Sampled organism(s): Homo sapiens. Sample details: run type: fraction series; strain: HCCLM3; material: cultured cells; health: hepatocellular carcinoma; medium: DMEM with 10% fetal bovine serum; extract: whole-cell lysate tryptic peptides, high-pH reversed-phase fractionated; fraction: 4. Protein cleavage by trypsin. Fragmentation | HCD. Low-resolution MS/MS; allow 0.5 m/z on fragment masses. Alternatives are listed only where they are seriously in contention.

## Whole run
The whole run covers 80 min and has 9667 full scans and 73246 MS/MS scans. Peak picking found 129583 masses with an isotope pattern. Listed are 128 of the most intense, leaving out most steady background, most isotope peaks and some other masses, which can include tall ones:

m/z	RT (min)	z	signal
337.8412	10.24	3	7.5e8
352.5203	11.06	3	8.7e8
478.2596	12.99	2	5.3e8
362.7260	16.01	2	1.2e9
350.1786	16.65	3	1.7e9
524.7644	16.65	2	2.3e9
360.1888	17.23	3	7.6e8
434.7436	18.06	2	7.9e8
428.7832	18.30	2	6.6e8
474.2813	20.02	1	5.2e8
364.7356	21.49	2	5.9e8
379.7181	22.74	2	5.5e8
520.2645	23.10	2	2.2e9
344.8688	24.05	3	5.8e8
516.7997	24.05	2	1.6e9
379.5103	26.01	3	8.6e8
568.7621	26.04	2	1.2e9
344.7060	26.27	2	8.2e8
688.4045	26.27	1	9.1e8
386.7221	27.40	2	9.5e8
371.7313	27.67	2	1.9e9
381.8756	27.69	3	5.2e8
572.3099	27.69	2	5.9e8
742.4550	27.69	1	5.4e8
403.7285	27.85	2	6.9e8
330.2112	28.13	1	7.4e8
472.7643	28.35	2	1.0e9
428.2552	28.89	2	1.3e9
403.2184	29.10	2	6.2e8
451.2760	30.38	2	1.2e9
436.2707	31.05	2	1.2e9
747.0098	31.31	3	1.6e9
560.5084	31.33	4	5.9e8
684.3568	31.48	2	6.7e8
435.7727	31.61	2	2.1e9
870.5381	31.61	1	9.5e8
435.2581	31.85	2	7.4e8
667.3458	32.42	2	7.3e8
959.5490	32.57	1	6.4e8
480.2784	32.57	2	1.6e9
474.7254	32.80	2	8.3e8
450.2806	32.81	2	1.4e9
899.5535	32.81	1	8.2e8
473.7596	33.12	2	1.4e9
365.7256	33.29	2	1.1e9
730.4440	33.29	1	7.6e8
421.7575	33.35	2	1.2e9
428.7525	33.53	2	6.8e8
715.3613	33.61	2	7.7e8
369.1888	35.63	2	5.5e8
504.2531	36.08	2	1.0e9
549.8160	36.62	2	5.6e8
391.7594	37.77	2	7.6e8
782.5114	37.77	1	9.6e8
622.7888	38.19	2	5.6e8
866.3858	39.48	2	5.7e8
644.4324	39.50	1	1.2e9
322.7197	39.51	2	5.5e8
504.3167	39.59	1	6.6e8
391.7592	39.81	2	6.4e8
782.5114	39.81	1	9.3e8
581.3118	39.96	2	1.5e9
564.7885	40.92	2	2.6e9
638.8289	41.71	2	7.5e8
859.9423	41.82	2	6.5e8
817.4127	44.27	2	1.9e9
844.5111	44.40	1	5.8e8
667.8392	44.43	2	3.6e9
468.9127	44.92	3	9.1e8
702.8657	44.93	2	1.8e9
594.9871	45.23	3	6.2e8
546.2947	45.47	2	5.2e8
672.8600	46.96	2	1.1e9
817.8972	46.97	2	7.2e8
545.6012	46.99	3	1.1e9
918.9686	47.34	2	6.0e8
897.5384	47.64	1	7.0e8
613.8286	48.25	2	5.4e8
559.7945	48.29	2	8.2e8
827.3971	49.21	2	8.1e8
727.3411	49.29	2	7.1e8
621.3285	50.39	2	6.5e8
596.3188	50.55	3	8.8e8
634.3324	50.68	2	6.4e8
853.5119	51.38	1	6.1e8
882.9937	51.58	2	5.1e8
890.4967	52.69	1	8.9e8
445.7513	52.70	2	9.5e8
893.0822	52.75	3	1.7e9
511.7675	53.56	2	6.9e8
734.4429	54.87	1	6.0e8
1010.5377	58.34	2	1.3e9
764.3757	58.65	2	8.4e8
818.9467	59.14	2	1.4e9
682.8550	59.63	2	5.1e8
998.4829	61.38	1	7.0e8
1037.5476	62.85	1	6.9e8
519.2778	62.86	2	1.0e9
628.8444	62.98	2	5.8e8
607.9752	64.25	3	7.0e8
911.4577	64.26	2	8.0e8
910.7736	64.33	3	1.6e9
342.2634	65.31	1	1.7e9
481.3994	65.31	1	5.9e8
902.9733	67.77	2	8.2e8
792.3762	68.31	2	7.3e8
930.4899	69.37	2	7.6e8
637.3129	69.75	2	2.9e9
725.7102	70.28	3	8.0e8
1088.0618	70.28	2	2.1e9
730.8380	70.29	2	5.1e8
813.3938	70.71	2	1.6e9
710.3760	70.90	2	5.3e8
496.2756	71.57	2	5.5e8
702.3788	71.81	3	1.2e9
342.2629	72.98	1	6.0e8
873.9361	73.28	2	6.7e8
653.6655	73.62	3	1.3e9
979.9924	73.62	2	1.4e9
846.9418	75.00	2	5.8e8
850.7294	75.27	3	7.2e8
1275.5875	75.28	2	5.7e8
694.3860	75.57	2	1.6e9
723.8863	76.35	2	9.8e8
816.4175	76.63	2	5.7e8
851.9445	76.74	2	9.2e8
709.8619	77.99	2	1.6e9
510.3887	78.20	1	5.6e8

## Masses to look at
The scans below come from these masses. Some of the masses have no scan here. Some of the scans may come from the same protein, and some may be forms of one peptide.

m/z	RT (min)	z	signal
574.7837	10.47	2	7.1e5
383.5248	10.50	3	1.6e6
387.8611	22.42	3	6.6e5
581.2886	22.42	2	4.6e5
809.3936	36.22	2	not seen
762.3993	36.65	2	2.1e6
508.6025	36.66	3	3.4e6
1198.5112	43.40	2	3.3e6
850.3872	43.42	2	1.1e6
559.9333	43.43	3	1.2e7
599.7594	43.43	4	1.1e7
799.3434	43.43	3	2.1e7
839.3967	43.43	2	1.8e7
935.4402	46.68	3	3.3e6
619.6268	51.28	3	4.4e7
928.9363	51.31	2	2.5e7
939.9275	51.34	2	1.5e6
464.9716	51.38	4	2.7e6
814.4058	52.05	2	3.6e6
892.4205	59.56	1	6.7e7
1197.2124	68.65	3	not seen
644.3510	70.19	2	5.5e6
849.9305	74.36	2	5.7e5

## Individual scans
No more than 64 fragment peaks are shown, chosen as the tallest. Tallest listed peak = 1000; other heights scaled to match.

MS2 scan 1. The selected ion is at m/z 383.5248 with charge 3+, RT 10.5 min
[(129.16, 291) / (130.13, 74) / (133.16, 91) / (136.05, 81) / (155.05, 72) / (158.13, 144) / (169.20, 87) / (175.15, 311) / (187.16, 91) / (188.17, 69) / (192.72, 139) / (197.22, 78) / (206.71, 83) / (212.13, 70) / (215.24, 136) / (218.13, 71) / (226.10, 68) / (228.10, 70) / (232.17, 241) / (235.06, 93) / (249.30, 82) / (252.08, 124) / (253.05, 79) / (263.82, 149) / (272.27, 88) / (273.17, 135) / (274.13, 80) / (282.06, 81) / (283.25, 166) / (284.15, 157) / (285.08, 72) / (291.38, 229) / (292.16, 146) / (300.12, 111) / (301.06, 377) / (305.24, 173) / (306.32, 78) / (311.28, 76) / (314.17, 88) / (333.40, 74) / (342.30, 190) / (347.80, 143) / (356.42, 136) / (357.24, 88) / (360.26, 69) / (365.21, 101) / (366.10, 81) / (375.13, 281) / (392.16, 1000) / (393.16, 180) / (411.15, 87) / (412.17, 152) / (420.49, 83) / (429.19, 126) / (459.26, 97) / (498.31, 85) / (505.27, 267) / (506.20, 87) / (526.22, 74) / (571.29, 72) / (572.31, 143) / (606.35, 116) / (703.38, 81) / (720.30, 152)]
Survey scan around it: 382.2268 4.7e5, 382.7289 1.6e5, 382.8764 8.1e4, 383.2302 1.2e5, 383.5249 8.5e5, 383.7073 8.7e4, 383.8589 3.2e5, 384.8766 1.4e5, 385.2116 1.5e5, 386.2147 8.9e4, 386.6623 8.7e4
Ions assigned: 136.05 -> imm(Y), 158.13 -> y1-NH3, 175.15 -> y1, 232.17 -> y2, 272.27 -> b4++, 375.13 -> y3-NH3, 392.16 -> y3, 393.16 -> y3 13C, 412.17 -> b3-NH3, 429.19 -> b3 or y7++, 459.26 -> b7++, 505.27 -> y4, 506.20 -> y4 13C, 526.22 -> b4-NH3, 606.35 -> y5, 720.30 -> y6
Candidate sequences:
- KYHNTIC[Carbamidomethyl]GR - 99%
Protein: Protein MEMO1 (MEMO1, Q9Y316)

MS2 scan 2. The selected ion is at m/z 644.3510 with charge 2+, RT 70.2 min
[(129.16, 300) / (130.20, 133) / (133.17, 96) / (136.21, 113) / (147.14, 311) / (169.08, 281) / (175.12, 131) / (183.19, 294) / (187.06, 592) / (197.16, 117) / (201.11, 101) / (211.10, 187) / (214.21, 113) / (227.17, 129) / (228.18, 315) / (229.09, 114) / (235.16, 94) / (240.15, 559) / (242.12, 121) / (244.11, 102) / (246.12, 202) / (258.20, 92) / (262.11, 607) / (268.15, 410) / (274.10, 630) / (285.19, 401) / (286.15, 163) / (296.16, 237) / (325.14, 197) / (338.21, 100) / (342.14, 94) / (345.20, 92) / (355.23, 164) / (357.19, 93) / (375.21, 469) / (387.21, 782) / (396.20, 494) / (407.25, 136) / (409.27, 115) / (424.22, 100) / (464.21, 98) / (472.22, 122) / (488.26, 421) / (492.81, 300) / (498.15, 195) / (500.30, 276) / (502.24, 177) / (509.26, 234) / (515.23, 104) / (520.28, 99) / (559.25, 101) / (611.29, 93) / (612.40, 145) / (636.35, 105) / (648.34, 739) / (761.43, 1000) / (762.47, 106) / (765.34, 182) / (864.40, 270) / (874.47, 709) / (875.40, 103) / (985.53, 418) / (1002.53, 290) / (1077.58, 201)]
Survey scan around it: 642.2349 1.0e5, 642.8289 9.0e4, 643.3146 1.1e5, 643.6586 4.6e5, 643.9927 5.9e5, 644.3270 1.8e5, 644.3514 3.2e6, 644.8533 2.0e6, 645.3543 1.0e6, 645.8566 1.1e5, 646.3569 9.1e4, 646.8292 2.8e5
Ions assigned: 129.16 -> y1-H2O, 147.14 -> y1, 169.08 -> b2-H2O, 187.06 -> b2, 244.11 -> y2-H2O, 258.20 -> a3, 262.11 -> y2, 268.15 -> b3-H2O, 286.15 -> b3, 357.19 -> y3-H2O, 375.21 -> y3, 396.20 -> b4-H2O, 488.26 -> y4, 509.26 -> b5-H2O, 612.40 -> a6, 648.34 -> y5, 761.43 -> y6, 762.47 -> y6 13C, 874.47 -> y7, 875.40 -> y7 13C, 985.53 -> y8-NH3, 1002.53 -> y8
Candidate sequences:
- EGVQLLC[Carbamidomethyl]LIDK - 99%
Protein: WD repeat-containing protein 11 (WDR11, Q9BZH6)

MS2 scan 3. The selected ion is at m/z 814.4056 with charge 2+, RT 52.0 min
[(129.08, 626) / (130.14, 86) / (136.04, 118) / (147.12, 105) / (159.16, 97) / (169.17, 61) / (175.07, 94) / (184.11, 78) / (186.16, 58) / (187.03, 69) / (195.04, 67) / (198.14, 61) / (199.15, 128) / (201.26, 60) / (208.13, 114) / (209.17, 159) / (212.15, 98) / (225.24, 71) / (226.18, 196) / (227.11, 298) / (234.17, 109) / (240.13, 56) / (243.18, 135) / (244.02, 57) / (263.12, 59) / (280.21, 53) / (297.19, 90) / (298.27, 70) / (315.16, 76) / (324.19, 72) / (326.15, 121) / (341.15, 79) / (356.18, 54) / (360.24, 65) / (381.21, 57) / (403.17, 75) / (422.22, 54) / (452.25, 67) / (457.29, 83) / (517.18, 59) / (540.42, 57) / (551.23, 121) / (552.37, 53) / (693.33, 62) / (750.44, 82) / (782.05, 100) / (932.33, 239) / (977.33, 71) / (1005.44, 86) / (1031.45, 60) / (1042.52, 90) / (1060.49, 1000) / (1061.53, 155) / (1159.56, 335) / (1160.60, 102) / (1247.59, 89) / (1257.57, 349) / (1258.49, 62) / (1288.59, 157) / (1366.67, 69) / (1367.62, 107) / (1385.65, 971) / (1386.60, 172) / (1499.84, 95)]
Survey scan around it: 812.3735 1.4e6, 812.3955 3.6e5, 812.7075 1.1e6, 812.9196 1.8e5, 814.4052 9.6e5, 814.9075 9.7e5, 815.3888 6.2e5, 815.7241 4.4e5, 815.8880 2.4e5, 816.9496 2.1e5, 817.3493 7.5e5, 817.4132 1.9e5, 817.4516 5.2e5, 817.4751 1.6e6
Ions assigned: 129.08 -> y1-H2O, 147.12 -> y1, 225.24 -> b2-H2O, 226.18 -> b2-NH3, 234.17 -> y2, 243.18 -> b2, 381.21 -> y3, 452.25 -> b4-NH3, 551.23 -> b5-NH3, 552.37 -> b5-NH3 13C, 693.33 -> y12++, 750.44 -> y6 or y13++, 1042.52 -> y9-H2O, 1060.49 -> y9, 1061.53 -> y9 13C, 1159.56 -> y10, 1160.60 -> y10 13C, 1247.59 -> b11, 1288.59 -> y11, 1366.67 -> a12, 1367.62 -> y12-H2O, 1385.65 -> y12, 1386.60 -> y12 13C, 1499.84 -> y13
Candidate sequences:
- KNPEVPVNFAEFSK + a sodium ion in place of a proton (+21.982 Da) (site open) - 90%
Protein: High mobility group protein B3 (HMGB3, O15347)

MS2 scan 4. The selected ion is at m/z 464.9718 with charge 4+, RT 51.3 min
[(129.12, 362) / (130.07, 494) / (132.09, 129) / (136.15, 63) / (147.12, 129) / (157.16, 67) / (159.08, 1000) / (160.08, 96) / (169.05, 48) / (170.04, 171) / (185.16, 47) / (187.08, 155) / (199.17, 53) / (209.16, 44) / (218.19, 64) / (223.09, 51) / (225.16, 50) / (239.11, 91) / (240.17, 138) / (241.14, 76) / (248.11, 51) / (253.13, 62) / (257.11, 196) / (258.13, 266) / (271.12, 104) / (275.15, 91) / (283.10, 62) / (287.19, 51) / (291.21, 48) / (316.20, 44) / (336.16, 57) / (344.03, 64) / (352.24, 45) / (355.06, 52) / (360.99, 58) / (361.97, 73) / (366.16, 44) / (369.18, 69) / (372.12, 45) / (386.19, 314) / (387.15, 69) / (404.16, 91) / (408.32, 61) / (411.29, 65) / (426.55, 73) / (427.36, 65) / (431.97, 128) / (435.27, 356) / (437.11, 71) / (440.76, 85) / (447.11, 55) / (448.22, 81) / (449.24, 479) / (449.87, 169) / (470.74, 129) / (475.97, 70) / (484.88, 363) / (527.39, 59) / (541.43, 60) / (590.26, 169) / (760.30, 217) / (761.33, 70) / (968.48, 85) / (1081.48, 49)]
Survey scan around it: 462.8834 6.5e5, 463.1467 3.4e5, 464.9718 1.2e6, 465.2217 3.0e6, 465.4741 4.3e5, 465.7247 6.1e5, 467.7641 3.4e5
Ions assigned: 129.12 -> y1-H2O or b2++, 130.07 -> y1-NH3, 147.12 -> y1, 159.08 -> imm(W), 187.08 -> b3++, 239.11 -> b2-H2O, 240.17 -> b2-NH3, 257.11 -> b2, 258.13 -> y2-NH3, 275.15 -> y2, 372.12 -> b3, 386.19 -> y3-H2O, 404.16 -> y3, 449.24 -> b7++, 484.88 -> b8++, 541.43 -> b9++, 590.26 -> y4, 760.30 -> b6, 761.33 -> b6 13C, 968.48 -> b8, 1081.48 -> b9
Candidate sequences:
- KQDWSDHAIWWEQK - 99%
Protein: Fermitin family homolog 3 (FERMT3, Q86UX7)

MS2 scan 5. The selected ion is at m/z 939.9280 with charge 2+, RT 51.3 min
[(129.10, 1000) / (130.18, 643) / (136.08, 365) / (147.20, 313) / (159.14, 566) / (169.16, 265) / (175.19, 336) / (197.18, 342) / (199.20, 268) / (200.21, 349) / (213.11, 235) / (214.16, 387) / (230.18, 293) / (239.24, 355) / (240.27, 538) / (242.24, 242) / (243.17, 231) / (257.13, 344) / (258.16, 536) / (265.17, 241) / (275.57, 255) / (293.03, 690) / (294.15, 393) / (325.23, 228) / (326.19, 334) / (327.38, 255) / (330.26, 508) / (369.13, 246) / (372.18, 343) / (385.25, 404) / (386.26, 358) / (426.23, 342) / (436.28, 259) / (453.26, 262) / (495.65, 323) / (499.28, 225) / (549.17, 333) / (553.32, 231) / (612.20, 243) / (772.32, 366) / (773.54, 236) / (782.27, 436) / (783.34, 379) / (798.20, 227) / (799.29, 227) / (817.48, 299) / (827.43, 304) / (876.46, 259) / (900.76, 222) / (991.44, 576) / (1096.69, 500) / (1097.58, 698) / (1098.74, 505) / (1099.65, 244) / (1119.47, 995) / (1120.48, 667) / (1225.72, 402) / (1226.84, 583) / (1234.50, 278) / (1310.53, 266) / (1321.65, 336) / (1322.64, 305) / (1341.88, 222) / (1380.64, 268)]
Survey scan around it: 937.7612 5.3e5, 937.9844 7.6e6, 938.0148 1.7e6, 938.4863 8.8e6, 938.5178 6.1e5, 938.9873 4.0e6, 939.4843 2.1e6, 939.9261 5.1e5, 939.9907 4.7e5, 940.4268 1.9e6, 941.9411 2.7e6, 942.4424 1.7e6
Compared with scan 4, this peptide measures about 21.98 Da heavier. Shared peaks include that scan's b2, b3 and y1. Shifted by that mass: that scan's y3 to 426.23, y4 to 612.20.
Ions assigned: 129.10 -> y1-H2O, 147.20 -> y1, 159.14 -> imm(W), 239.24 -> b2-H2O, 257.13 -> b2, 372.18 -> b3, 426.23 -> y3, 612.20 -> y4, 798.20 -> y5, 1119.47 -> y8, 1120.48 -> y8 13C, 1234.50 -> y9, 1321.65 -> y10, 1322.64 -> y10 13C
Candidate sequences:
- KQDWSDHAIWWEQK + a sodium ion in place of a proton (+21.982 Da) (site open) - 90%
Protein: Fermitin family homolog 3 (FERMT3, Q86UX7)

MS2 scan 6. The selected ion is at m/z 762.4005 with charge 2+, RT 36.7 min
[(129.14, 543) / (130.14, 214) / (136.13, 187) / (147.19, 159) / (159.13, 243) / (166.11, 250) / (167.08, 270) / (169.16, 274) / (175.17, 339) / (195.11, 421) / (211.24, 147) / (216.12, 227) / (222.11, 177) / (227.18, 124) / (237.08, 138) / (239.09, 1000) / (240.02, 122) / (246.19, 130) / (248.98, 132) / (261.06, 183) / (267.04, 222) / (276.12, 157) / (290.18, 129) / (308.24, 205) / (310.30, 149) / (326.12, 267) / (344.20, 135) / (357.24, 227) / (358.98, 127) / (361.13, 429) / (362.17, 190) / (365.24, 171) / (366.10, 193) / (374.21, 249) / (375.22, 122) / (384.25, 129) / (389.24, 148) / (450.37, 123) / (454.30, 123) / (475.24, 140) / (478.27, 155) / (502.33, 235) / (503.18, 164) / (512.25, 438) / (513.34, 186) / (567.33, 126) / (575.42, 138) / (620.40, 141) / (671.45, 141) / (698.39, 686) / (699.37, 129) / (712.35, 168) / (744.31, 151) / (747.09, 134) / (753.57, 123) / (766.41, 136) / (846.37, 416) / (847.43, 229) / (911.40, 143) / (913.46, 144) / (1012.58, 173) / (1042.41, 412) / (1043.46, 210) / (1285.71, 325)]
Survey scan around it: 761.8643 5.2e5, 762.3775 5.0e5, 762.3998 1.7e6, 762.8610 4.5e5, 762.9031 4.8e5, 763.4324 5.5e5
Ions assigned: 129.14 -> y1-H2O, 147.19 -> y1, 211.24 -> a2, 239.09 -> b2, 246.19 -> y2, 308.24 -> b3-H2O, 326.12 -> b3, 357.24 -> y3-H2O, 454.30 -> b4, 512.25 -> y4, 513.34 -> y4 13C, 567.33 -> b5, 620.40 -> b6-H2O, 753.57 -> prec-H2O++, 766.41 -> b7, 913.46 -> b8, 1012.58 -> b9, 1285.71 -> y11
Candidate sequences:
- THSQLAQFVHEVK - 99%
Protein: ATP-dependent DNA helicase DDX11 (DDX11, Q96FC9) (or a close relative)

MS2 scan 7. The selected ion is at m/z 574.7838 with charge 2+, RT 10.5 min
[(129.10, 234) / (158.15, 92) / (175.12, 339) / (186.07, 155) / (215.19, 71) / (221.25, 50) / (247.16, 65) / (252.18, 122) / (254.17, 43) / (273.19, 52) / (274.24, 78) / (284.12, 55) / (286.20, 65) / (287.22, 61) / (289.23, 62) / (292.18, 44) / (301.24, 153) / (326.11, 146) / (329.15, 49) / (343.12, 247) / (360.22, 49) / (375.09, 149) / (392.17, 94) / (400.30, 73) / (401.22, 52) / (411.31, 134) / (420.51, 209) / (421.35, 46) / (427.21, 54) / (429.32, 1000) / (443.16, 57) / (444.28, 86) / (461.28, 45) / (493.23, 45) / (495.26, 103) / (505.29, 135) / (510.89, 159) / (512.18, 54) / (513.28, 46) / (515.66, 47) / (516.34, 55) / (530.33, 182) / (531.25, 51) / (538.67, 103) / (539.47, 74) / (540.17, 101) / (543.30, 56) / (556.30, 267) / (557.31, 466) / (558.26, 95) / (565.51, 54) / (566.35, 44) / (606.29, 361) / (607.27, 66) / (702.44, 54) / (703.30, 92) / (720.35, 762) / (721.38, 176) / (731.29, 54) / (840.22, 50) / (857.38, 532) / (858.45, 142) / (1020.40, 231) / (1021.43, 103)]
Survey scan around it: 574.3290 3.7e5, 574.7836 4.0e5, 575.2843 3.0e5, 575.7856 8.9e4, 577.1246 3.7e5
Same neutral mass as scan 1, in a different charge state and at about the same time. Recurring here: that scan's y1, y3, y4, y5 and y6.
Ions assigned: 158.15 -> y1-NH3, 175.12 -> y1, 215.19 -> y2-NH3, 274.24 -> b2-H2O, 292.18 -> b2, 375.09 -> y3-NH3, 392.17 -> y3, 411.31 -> b3-H2O, 429.32 -> b3 or y7++, 505.29 -> y4, 510.89 -> y8++, 543.30 -> b4, 606.29 -> y5, 607.27 -> y5 13C, 702.44 -> y6-H2O, 703.30 -> y6-NH3, 720.35 -> y6, 721.38 -> y6 13C, 857.38 -> y7, 858.45 -> y7 13C, 1020.40 -> y8, 1021.43 -> y8 13C
Candidate sequences:
- KYHNTIC[Carbamidomethyl]GR - 99%
Protein: Protein MEMO1 (MEMO1, Q9Y316)

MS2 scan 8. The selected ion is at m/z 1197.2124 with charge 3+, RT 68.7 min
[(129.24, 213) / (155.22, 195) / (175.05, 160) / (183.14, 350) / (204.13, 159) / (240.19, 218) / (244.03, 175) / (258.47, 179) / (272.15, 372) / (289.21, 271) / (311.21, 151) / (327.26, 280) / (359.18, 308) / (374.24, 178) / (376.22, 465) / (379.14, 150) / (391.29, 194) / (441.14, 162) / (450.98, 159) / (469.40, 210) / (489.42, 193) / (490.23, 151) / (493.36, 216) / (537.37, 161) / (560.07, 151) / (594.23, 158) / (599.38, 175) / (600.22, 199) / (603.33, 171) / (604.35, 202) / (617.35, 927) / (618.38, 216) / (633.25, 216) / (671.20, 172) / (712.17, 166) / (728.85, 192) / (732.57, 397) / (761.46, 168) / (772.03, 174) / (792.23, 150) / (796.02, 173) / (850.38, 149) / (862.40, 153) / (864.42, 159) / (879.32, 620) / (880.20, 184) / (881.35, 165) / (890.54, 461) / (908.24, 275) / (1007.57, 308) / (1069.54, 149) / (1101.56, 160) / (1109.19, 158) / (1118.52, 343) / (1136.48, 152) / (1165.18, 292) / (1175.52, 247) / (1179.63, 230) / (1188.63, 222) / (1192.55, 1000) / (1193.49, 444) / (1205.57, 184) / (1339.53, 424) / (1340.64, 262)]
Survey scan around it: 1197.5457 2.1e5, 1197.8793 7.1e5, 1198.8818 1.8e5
Ions assigned: 175.05 -> y1, 240.19 -> b2-H2O, 272.15 -> y2-NH3, 289.21 -> y2, 359.18 -> y3-NH3, 376.22 -> y3, 441.14 -> b4-H2O, 489.42 -> y4, 560.07 -> b11++, 599.38 -> y5-H2O, 600.22 -> y5-NH3, 603.33 -> b12++, 617.35 -> y5, 618.38 -> y5 13C, 633.25 -> b6, 732.57 -> y6, 862.40 -> y7-NH3, 879.32 -> y7, 908.24 -> b9, 1007.57 -> y8, 1101.56 -> b11-NH3, 1118.52 -> b11, 1136.48 -> y20++, 1175.52 -> y10-NH3, 1192.55 -> y10, 1193.49 -> y10 13C, 1205.57 -> b12, 1339.53 -> y11, 1340.64 -> y11 13C
Candidate sequences:
- KENSSSSSTPLSNGPLN[Deamidated]GDVDYFGQQFDQISNR - 25%
- KENSSSSSTPLSN[Deamidated]GPLNGDVDYFGQQFDQISNR - 10%
Protein: Disabled homolog 2 (DAB2, P98082), if the peptide is right

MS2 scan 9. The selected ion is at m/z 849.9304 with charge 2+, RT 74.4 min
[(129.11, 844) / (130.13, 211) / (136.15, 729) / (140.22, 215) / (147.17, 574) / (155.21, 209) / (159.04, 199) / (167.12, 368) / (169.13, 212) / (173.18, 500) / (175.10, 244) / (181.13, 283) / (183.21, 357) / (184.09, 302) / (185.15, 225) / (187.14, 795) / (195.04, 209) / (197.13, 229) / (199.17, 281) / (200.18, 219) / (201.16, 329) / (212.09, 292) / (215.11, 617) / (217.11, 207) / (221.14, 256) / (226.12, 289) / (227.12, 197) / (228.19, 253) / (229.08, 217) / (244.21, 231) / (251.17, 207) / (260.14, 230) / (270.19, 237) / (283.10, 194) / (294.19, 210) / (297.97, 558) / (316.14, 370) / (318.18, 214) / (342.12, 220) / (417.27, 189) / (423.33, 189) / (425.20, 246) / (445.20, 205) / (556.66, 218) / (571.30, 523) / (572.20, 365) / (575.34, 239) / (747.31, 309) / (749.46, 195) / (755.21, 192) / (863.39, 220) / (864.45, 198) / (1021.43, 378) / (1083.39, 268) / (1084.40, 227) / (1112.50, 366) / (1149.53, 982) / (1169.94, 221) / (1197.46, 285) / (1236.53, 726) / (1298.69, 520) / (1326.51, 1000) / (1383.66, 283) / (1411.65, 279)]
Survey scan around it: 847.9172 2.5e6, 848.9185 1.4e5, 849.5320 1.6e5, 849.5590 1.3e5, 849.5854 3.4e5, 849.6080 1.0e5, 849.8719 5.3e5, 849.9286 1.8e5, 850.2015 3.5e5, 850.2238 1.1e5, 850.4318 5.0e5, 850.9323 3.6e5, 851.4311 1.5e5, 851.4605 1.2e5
Ions assigned: 129.11 -> y1-H2O, 147.17 -> y1, 187.14 -> a2, 197.13 -> b2-H2O, 215.11 -> b2, 260.14 -> y2, 316.14 -> b3, 445.20 -> b4-H2O, 575.34 -> y10++, 863.39 -> y7-NH3, 1083.39 -> b10, 1084.40 -> b10 13C, 1149.53 -> y10, 1197.46 -> b11, 1236.53 -> y11, 1326.51 -> b12, 1383.66 -> y12, 1411.65 -> a13
Candidate sequences:
- DVTFSPATIENELIK plus a sodium ion in place of a proton (+21.982 Da), site not determined - 90%
Protein: Mesencephalic astrocyte-derived neurotrophic factor (MANF, P55145)

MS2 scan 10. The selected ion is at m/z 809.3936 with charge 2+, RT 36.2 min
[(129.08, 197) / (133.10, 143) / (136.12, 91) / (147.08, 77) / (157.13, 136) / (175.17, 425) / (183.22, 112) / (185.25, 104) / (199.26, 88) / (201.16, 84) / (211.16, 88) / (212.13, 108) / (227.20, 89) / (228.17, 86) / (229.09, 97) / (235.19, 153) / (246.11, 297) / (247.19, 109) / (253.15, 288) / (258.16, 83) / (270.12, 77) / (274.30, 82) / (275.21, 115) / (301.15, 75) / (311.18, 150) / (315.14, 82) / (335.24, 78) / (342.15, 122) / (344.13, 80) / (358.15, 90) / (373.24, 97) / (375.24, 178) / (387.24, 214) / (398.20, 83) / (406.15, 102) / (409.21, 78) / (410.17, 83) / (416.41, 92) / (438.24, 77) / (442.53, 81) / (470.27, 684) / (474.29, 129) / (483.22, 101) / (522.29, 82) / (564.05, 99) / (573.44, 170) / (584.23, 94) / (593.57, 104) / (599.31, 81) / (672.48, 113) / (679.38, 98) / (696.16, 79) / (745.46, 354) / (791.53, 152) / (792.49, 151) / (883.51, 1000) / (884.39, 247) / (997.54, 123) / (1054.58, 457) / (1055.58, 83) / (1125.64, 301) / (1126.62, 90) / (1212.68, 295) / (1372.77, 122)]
Ions assigned: 157.13 -> y1-H2O, 175.17 -> y1, 229.09 -> b2-NH3, 246.11 -> b2, 274.30 -> y2, 358.15 -> y3-NH3, 375.24 -> y3, 406.15 -> b3, 442.53 -> y8++, 474.29 -> y4, 564.05 -> b5, 573.44 -> y5, 672.48 -> y6, 883.51 -> y8, 884.39 -> y8 13C, 997.54 -> y9, 1054.58 -> y10, 1055.58 -> y10 13C, 1125.64 -> y11, 1126.62 -> y11 13C, 1212.68 -> y12, 1372.77 -> y13
Candidate sequences:
- MNC[Carbamidomethyl]SAGNPNVVVTVR - 99%
Protein: Pseudouridylate synthase PUS7L (PUS7L, Q9H0K6)

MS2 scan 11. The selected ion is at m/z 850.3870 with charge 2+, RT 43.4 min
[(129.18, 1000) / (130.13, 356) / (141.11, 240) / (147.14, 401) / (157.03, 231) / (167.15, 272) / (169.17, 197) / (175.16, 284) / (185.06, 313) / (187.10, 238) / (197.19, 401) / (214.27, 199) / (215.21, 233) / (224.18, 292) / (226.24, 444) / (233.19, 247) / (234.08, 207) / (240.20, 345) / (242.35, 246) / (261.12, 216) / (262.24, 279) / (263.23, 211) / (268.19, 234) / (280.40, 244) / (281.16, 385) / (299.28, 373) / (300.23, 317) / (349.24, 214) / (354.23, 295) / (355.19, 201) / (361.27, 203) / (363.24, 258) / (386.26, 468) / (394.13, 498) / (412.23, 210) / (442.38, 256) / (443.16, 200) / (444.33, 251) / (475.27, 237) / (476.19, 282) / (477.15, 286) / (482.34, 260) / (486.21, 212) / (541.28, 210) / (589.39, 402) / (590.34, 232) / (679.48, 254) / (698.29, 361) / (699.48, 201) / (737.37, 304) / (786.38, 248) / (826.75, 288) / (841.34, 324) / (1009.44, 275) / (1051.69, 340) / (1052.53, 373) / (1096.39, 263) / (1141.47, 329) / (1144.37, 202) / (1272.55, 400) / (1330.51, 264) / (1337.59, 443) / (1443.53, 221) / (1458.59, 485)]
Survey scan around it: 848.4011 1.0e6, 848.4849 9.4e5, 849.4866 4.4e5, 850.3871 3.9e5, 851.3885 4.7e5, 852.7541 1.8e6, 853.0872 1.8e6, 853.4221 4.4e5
Ions assigned: 129.18 -> y1-H2O, 147.14 -> y1, 214.27 -> a2, 224.18 -> b2-H2O, 281.16 -> b3-H2O, 299.28 -> b3, 363.24 -> y3, 412.23 -> y7-H2O++, 541.28 -> b5-H2O, 786.38 -> y13++, 1141.47 -> y9, 1272.55 -> y10, 1337.59 -> b11, 1458.59 -> y12
Candidate sequences:
- KLGEMWNNLNDSEK and a sodium ion in place of a proton (+21.982 Da), position not fixed by the fragments - 90%
Protein: High mobility group protein B3 (HMGB3, O15347)

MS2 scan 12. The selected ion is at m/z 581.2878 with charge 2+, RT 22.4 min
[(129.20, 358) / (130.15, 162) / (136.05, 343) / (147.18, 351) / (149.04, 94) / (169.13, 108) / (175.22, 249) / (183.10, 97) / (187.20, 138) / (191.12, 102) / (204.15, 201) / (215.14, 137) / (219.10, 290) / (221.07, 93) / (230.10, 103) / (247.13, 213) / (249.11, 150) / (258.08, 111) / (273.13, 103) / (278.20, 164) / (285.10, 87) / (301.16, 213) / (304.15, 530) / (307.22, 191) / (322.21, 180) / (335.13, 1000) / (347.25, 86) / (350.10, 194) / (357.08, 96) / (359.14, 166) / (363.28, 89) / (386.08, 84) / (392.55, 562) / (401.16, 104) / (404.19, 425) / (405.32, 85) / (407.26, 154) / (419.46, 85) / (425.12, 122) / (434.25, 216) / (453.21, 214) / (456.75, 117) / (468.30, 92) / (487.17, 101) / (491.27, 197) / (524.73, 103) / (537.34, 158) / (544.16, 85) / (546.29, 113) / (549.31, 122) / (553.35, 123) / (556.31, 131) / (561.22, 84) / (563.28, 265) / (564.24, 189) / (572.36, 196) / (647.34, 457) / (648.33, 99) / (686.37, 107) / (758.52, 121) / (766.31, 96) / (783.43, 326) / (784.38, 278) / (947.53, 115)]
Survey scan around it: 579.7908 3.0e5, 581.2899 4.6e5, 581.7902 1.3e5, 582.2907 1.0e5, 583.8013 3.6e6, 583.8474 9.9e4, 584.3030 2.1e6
Ions assigned: 129.20 -> y1-H2O, 136.05 -> imm(Y), 147.18 -> y1, 187.20 -> a2, 215.14 -> b2, 307.22 -> y2, 392.55 -> y7++, 404.19 -> y3, 405.32 -> y3 13C, 491.27 -> y4, 647.34 -> y6, 648.33 -> y6 13C, 758.52 -> b7, 784.38 -> y7, 947.53 -> y8
Candidate sequences:
- LTYHGVSPC[Carbamidomethyl]K - 99%
Protein: E3 ubiquitin-protein ligase RNF14 (RNF14, Q9UBS8)

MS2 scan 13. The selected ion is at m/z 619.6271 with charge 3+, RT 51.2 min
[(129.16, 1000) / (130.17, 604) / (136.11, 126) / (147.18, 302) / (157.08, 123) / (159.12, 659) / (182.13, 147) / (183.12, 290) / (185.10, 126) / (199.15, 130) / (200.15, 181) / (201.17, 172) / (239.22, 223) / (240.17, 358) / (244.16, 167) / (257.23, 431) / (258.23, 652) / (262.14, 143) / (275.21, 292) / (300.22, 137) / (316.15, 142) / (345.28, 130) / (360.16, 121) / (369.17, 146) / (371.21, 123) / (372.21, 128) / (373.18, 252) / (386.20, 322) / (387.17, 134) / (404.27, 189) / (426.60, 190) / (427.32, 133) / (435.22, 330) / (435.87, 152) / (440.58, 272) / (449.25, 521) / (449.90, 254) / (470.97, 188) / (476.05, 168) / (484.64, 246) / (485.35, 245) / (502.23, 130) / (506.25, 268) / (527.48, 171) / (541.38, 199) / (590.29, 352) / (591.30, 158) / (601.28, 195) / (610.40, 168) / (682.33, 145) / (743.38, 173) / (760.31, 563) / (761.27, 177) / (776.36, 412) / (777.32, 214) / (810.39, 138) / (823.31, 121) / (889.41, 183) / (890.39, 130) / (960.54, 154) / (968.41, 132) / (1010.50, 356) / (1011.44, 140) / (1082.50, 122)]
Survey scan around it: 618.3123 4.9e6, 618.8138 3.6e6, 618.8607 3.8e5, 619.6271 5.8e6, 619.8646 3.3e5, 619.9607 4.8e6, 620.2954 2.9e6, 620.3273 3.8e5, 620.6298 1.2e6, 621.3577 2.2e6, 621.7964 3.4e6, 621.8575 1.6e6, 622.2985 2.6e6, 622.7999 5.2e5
Same neutral mass as scan 4, at another charge and at about the same time. Recurring here: scan 4's b7++, b8, b8++, b9++, y1, y2, y3 and y4.
Ions assigned: 129.16 -> y1-H2O or b2++, 147.18 -> y1, 159.12 -> imm(W), 239.22 -> b2-H2O, 240.17 -> b2-NH3, 257.23 -> b2, 275.21 -> y2, 372.21 -> b3, 386.20 -> y3-H2O, 404.27 -> y3, 449.25 -> b7++, 484.64 -> b8++, 541.38 -> b9++, 590.29 -> y4, 591.30 -> y4 13C, 743.38 -> y11++ or b6-NH3, 760.31 -> b6, 761.27 -> b6 13C, 776.36 -> y5, 777.32 -> y5 13C, 889.41 -> y6, 890.39 -> y6 13C, 960.54 -> y7, 968.41 -> b8
Candidate sequences:
- KQDWSDHAIWWEQK - 99%
Protein: Fermitin family homolog 3 (FERMT3, Q86UX7)

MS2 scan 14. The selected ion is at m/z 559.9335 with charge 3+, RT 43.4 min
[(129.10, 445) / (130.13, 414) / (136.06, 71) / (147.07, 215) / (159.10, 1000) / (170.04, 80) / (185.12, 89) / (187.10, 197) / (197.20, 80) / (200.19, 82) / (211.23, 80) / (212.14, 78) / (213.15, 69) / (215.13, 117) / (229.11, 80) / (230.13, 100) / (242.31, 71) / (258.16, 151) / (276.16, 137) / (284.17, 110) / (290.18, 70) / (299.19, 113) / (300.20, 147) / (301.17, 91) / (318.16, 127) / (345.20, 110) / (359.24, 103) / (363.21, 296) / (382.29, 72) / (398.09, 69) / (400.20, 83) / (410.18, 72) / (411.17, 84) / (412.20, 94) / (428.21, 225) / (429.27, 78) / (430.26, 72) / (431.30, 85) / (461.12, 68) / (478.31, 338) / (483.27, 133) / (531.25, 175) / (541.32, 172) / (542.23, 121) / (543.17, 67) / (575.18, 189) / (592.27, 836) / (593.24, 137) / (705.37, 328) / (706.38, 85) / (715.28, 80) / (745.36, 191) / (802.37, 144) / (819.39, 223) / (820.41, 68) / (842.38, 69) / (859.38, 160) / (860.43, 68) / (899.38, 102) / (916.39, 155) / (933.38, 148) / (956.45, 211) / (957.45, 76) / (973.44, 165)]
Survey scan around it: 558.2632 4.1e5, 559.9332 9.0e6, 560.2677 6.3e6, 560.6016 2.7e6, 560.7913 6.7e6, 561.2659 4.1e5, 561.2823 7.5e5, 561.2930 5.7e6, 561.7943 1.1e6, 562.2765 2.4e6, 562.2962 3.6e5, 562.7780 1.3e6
Against scan 11, this peptide measures about 21.98 Da lighter. Shared peaks include that scan's b3, y1 and y3.
Ions assigned: 129.10 -> y1-H2O, 147.07 -> y1, 159.10 -> imm(W), 242.31 -> b2, 258.16 -> y2-H2O, 276.16 -> y2, 299.19 -> b3, 345.20 -> y3-H2O, 363.21 -> y3, 428.21 -> b4, 429.27 -> b4 13C, 461.12 -> y4-NH3, 478.31 -> y4, 531.25 -> a5, 541.32 -> b5-H2O, 592.27 -> y5, 593.24 -> y5 13C, 705.37 -> y6, 706.38 -> y6 13C, 745.36 -> b6, 802.37 -> y7-NH3, 819.39 -> y7, 820.41 -> y7 13C, 842.38 -> b7-NH3, 859.38 -> b7, 860.43 -> b7 13C, 916.39 -> y8-NH3, 933.38 -> y8, 956.45 -> b8-NH3, 957.45 -> b8-NH3 13C, 973.44 -> b8
Candidate sequences:
- KLGEMWNNLNDSEK - 99%
Protein: High mobility group protein B3 (HMGB3, O15347)

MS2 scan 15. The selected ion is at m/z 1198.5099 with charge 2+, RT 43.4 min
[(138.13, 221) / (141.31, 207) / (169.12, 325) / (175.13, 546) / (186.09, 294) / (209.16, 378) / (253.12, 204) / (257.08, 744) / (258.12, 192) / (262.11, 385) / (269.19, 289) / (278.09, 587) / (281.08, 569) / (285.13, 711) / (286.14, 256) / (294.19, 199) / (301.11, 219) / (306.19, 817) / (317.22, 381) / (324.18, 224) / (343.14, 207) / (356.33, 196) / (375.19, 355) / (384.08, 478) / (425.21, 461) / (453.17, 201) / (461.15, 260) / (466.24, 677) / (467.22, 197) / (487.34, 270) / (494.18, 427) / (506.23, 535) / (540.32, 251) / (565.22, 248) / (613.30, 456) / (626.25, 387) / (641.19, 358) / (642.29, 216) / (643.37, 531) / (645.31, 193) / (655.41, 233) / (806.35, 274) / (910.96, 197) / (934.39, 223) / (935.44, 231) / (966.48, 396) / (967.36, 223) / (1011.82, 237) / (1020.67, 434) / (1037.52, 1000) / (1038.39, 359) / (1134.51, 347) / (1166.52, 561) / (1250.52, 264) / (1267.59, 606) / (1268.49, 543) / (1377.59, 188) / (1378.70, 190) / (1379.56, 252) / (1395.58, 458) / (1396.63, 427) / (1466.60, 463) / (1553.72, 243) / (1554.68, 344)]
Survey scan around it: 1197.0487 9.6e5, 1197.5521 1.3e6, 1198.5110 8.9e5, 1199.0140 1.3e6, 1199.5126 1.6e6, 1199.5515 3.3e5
Ions assigned: 175.13 -> y1, 262.11 -> y2, 286.14 -> b3, 375.19 -> y3, 466.24 -> a5, 494.18 -> b5, 506.23 -> y4, 565.22 -> b11++, 613.30 -> a6, 641.19 -> b6, 643.37 -> y5, 806.35 -> y6, 966.48 -> y7, 967.36 -> y7 13C, 1020.67 -> y17++, 1037.52 -> y8, 1038.39 -> y8 13C, 1166.52 -> y9, 1250.52 -> y10-NH3, 1267.59 -> y10, 1268.49 -> y10 13C, 1377.59 -> y11-H2O, 1395.58 -> y11, 1396.63 -> y11 13C, 1466.60 -> y12, 1553.72 -> y13
Candidate sequences:
- GMPAHFSDSAQTEAC[Carbamidomethyl]YHMLSR - 99%
Protein: Fermitin family homolog 3 (FERMT3, Q86UX7)

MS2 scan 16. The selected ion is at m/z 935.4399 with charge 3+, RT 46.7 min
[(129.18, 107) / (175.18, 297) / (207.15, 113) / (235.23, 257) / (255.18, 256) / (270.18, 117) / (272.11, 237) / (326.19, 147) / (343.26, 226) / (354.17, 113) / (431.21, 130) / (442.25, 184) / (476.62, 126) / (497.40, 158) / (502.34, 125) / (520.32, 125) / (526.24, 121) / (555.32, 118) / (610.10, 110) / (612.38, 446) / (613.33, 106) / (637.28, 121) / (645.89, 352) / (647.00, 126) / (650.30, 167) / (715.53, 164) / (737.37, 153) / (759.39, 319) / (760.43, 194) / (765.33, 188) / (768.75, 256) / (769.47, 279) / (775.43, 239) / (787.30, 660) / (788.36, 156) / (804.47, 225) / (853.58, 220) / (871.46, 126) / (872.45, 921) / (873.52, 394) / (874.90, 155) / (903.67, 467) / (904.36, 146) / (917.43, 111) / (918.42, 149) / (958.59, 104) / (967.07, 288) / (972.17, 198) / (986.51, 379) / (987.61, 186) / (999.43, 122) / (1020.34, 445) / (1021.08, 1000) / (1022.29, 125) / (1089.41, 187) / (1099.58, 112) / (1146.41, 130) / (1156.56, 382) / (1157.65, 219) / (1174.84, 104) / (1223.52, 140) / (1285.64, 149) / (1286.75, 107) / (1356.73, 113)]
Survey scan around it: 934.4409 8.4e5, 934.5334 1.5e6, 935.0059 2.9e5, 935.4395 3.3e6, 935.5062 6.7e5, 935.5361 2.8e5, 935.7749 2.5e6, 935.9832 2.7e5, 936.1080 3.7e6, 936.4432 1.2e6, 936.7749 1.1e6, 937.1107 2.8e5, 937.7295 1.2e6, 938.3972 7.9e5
Ions assigned: 175.18 -> y1, 272.11 -> y2, 326.19 -> y3-NH3, 343.26 -> y3, 442.25 -> y4, 555.32 -> y5, 612.38 -> y6, 613.33 -> y6 13C, 645.89 -> b14++, 765.33 -> b9, 775.43 -> y7, 853.58 -> b19++, 872.45 -> y8, 873.52 -> y8 13C, 874.90 -> y17++, 903.67 -> y18++, 967.07 -> b21++, 972.17 -> y19++, 986.51 -> y9, 987.61 -> y9 13C, 999.43 -> b11, 1020.34 -> y20++, 1089.41 -> y21++, 1099.58 -> y10, 1146.41 -> y22++, 1156.56 -> y11, 1157.65 -> y11 13C, 1174.84 -> y23++, 1285.64 -> y12, 1286.75 -> y12 13C, 1356.73 -> y13
Candidate sequences:
- TGSGGPGNHPHGPDASAEGLNPYGLVAPR with a sodium ion in place of a proton (+21.982 Da); the site is not settled - 90%
Protein: Fermitin family homolog 3 (FERMT3, Q86UX7)

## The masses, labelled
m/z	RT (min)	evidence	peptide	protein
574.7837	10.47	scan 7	KYHNTIC[Carbamidomethyl]GR	MEMO1
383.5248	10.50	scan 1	KYHNTIC[Carbamidomethyl]GR	MEMO1
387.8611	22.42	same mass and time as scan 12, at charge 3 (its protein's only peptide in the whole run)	LTYHGVSPC[Carbamidomethyl]K	RNF14 (rests on one peptide)
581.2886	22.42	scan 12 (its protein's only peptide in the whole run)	LTYHGVSPC[Carbamidomethyl]K	RNF14 (rests on one peptide)
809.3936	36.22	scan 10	MNC[Carbamidomethyl]SAGNPNVVVTVR	PUS7L
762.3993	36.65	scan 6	THSQLAQFVHEVK	DDX11 (or a close relative)
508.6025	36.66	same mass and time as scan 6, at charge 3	THSQLAQFVHEVK	DDX11 (or a close relative)
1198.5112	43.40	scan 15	GMPAHFSDSAQTEAC[Carbamidomethyl]YHMLSR	FERMT3
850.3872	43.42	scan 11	KLGEMWNNLNDSEK with a sodium ion in place of a proton (+21.982 Da); the site is not settled	HMGB3
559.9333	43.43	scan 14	KLGEMWNNLNDSEK	HMGB3
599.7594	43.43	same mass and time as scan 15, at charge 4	GMPAHFSDSAQTEAC[Carbamidomethyl]YHMLSR	FERMT3
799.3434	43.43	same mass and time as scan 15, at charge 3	GMPAHFSDSAQTEAC[Carbamidomethyl]YHMLSR	FERMT3
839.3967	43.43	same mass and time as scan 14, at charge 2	KLGEMWNNLNDSEK	HMGB3
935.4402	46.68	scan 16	TGSGGPGNHPHGPDASAEGLNPYGLVAPR, carrying a sodium ion in place of a proton (+21.982 Da) at an undetermined site	FERMT3
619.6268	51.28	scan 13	KQDWSDHAIWWEQK	FERMT3
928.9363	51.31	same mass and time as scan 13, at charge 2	KQDWSDHAIWWEQK	FERMT3
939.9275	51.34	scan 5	KQDWSDHAIWWEQK with a sodium ion in place of a proton (+21.982 Da) (unlocalised)	FERMT3
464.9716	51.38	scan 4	KQDWSDHAIWWEQK	FERMT3
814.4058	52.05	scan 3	KNPEVPVNFAEFSK with a sodium ion in place of a proton (+21.982 Da) (unlocalised)	HMGB3
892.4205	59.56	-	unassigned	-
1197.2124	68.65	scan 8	KENSSSSSTPLSNGPLN[Deamidated]GDVDYFGQQFDQISNR (only a guess)	DAB2, if the peptide is right
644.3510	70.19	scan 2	EGVQLLC[Carbamidomethyl]LIDK	WDR11
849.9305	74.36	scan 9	DVTFSPATIENELIK, carrying a sodium ion in place of a proton (+21.982 Da) at an undetermined site	MANF

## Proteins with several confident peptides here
- Scans 3, 11 and 14: 2 peptides of High mobility group protein B3 (HMGB3, O15347). These scans cover residues 30-43 and 126-139 of its 200 residues.
- Scans 4, 5, 13, 15 and 16: 3 peptides of Fermitin family homolog 3 (FERMT3, Q86UX7). These scans cover residues 56-69, 180-200 and 482-510 of its 667 residues.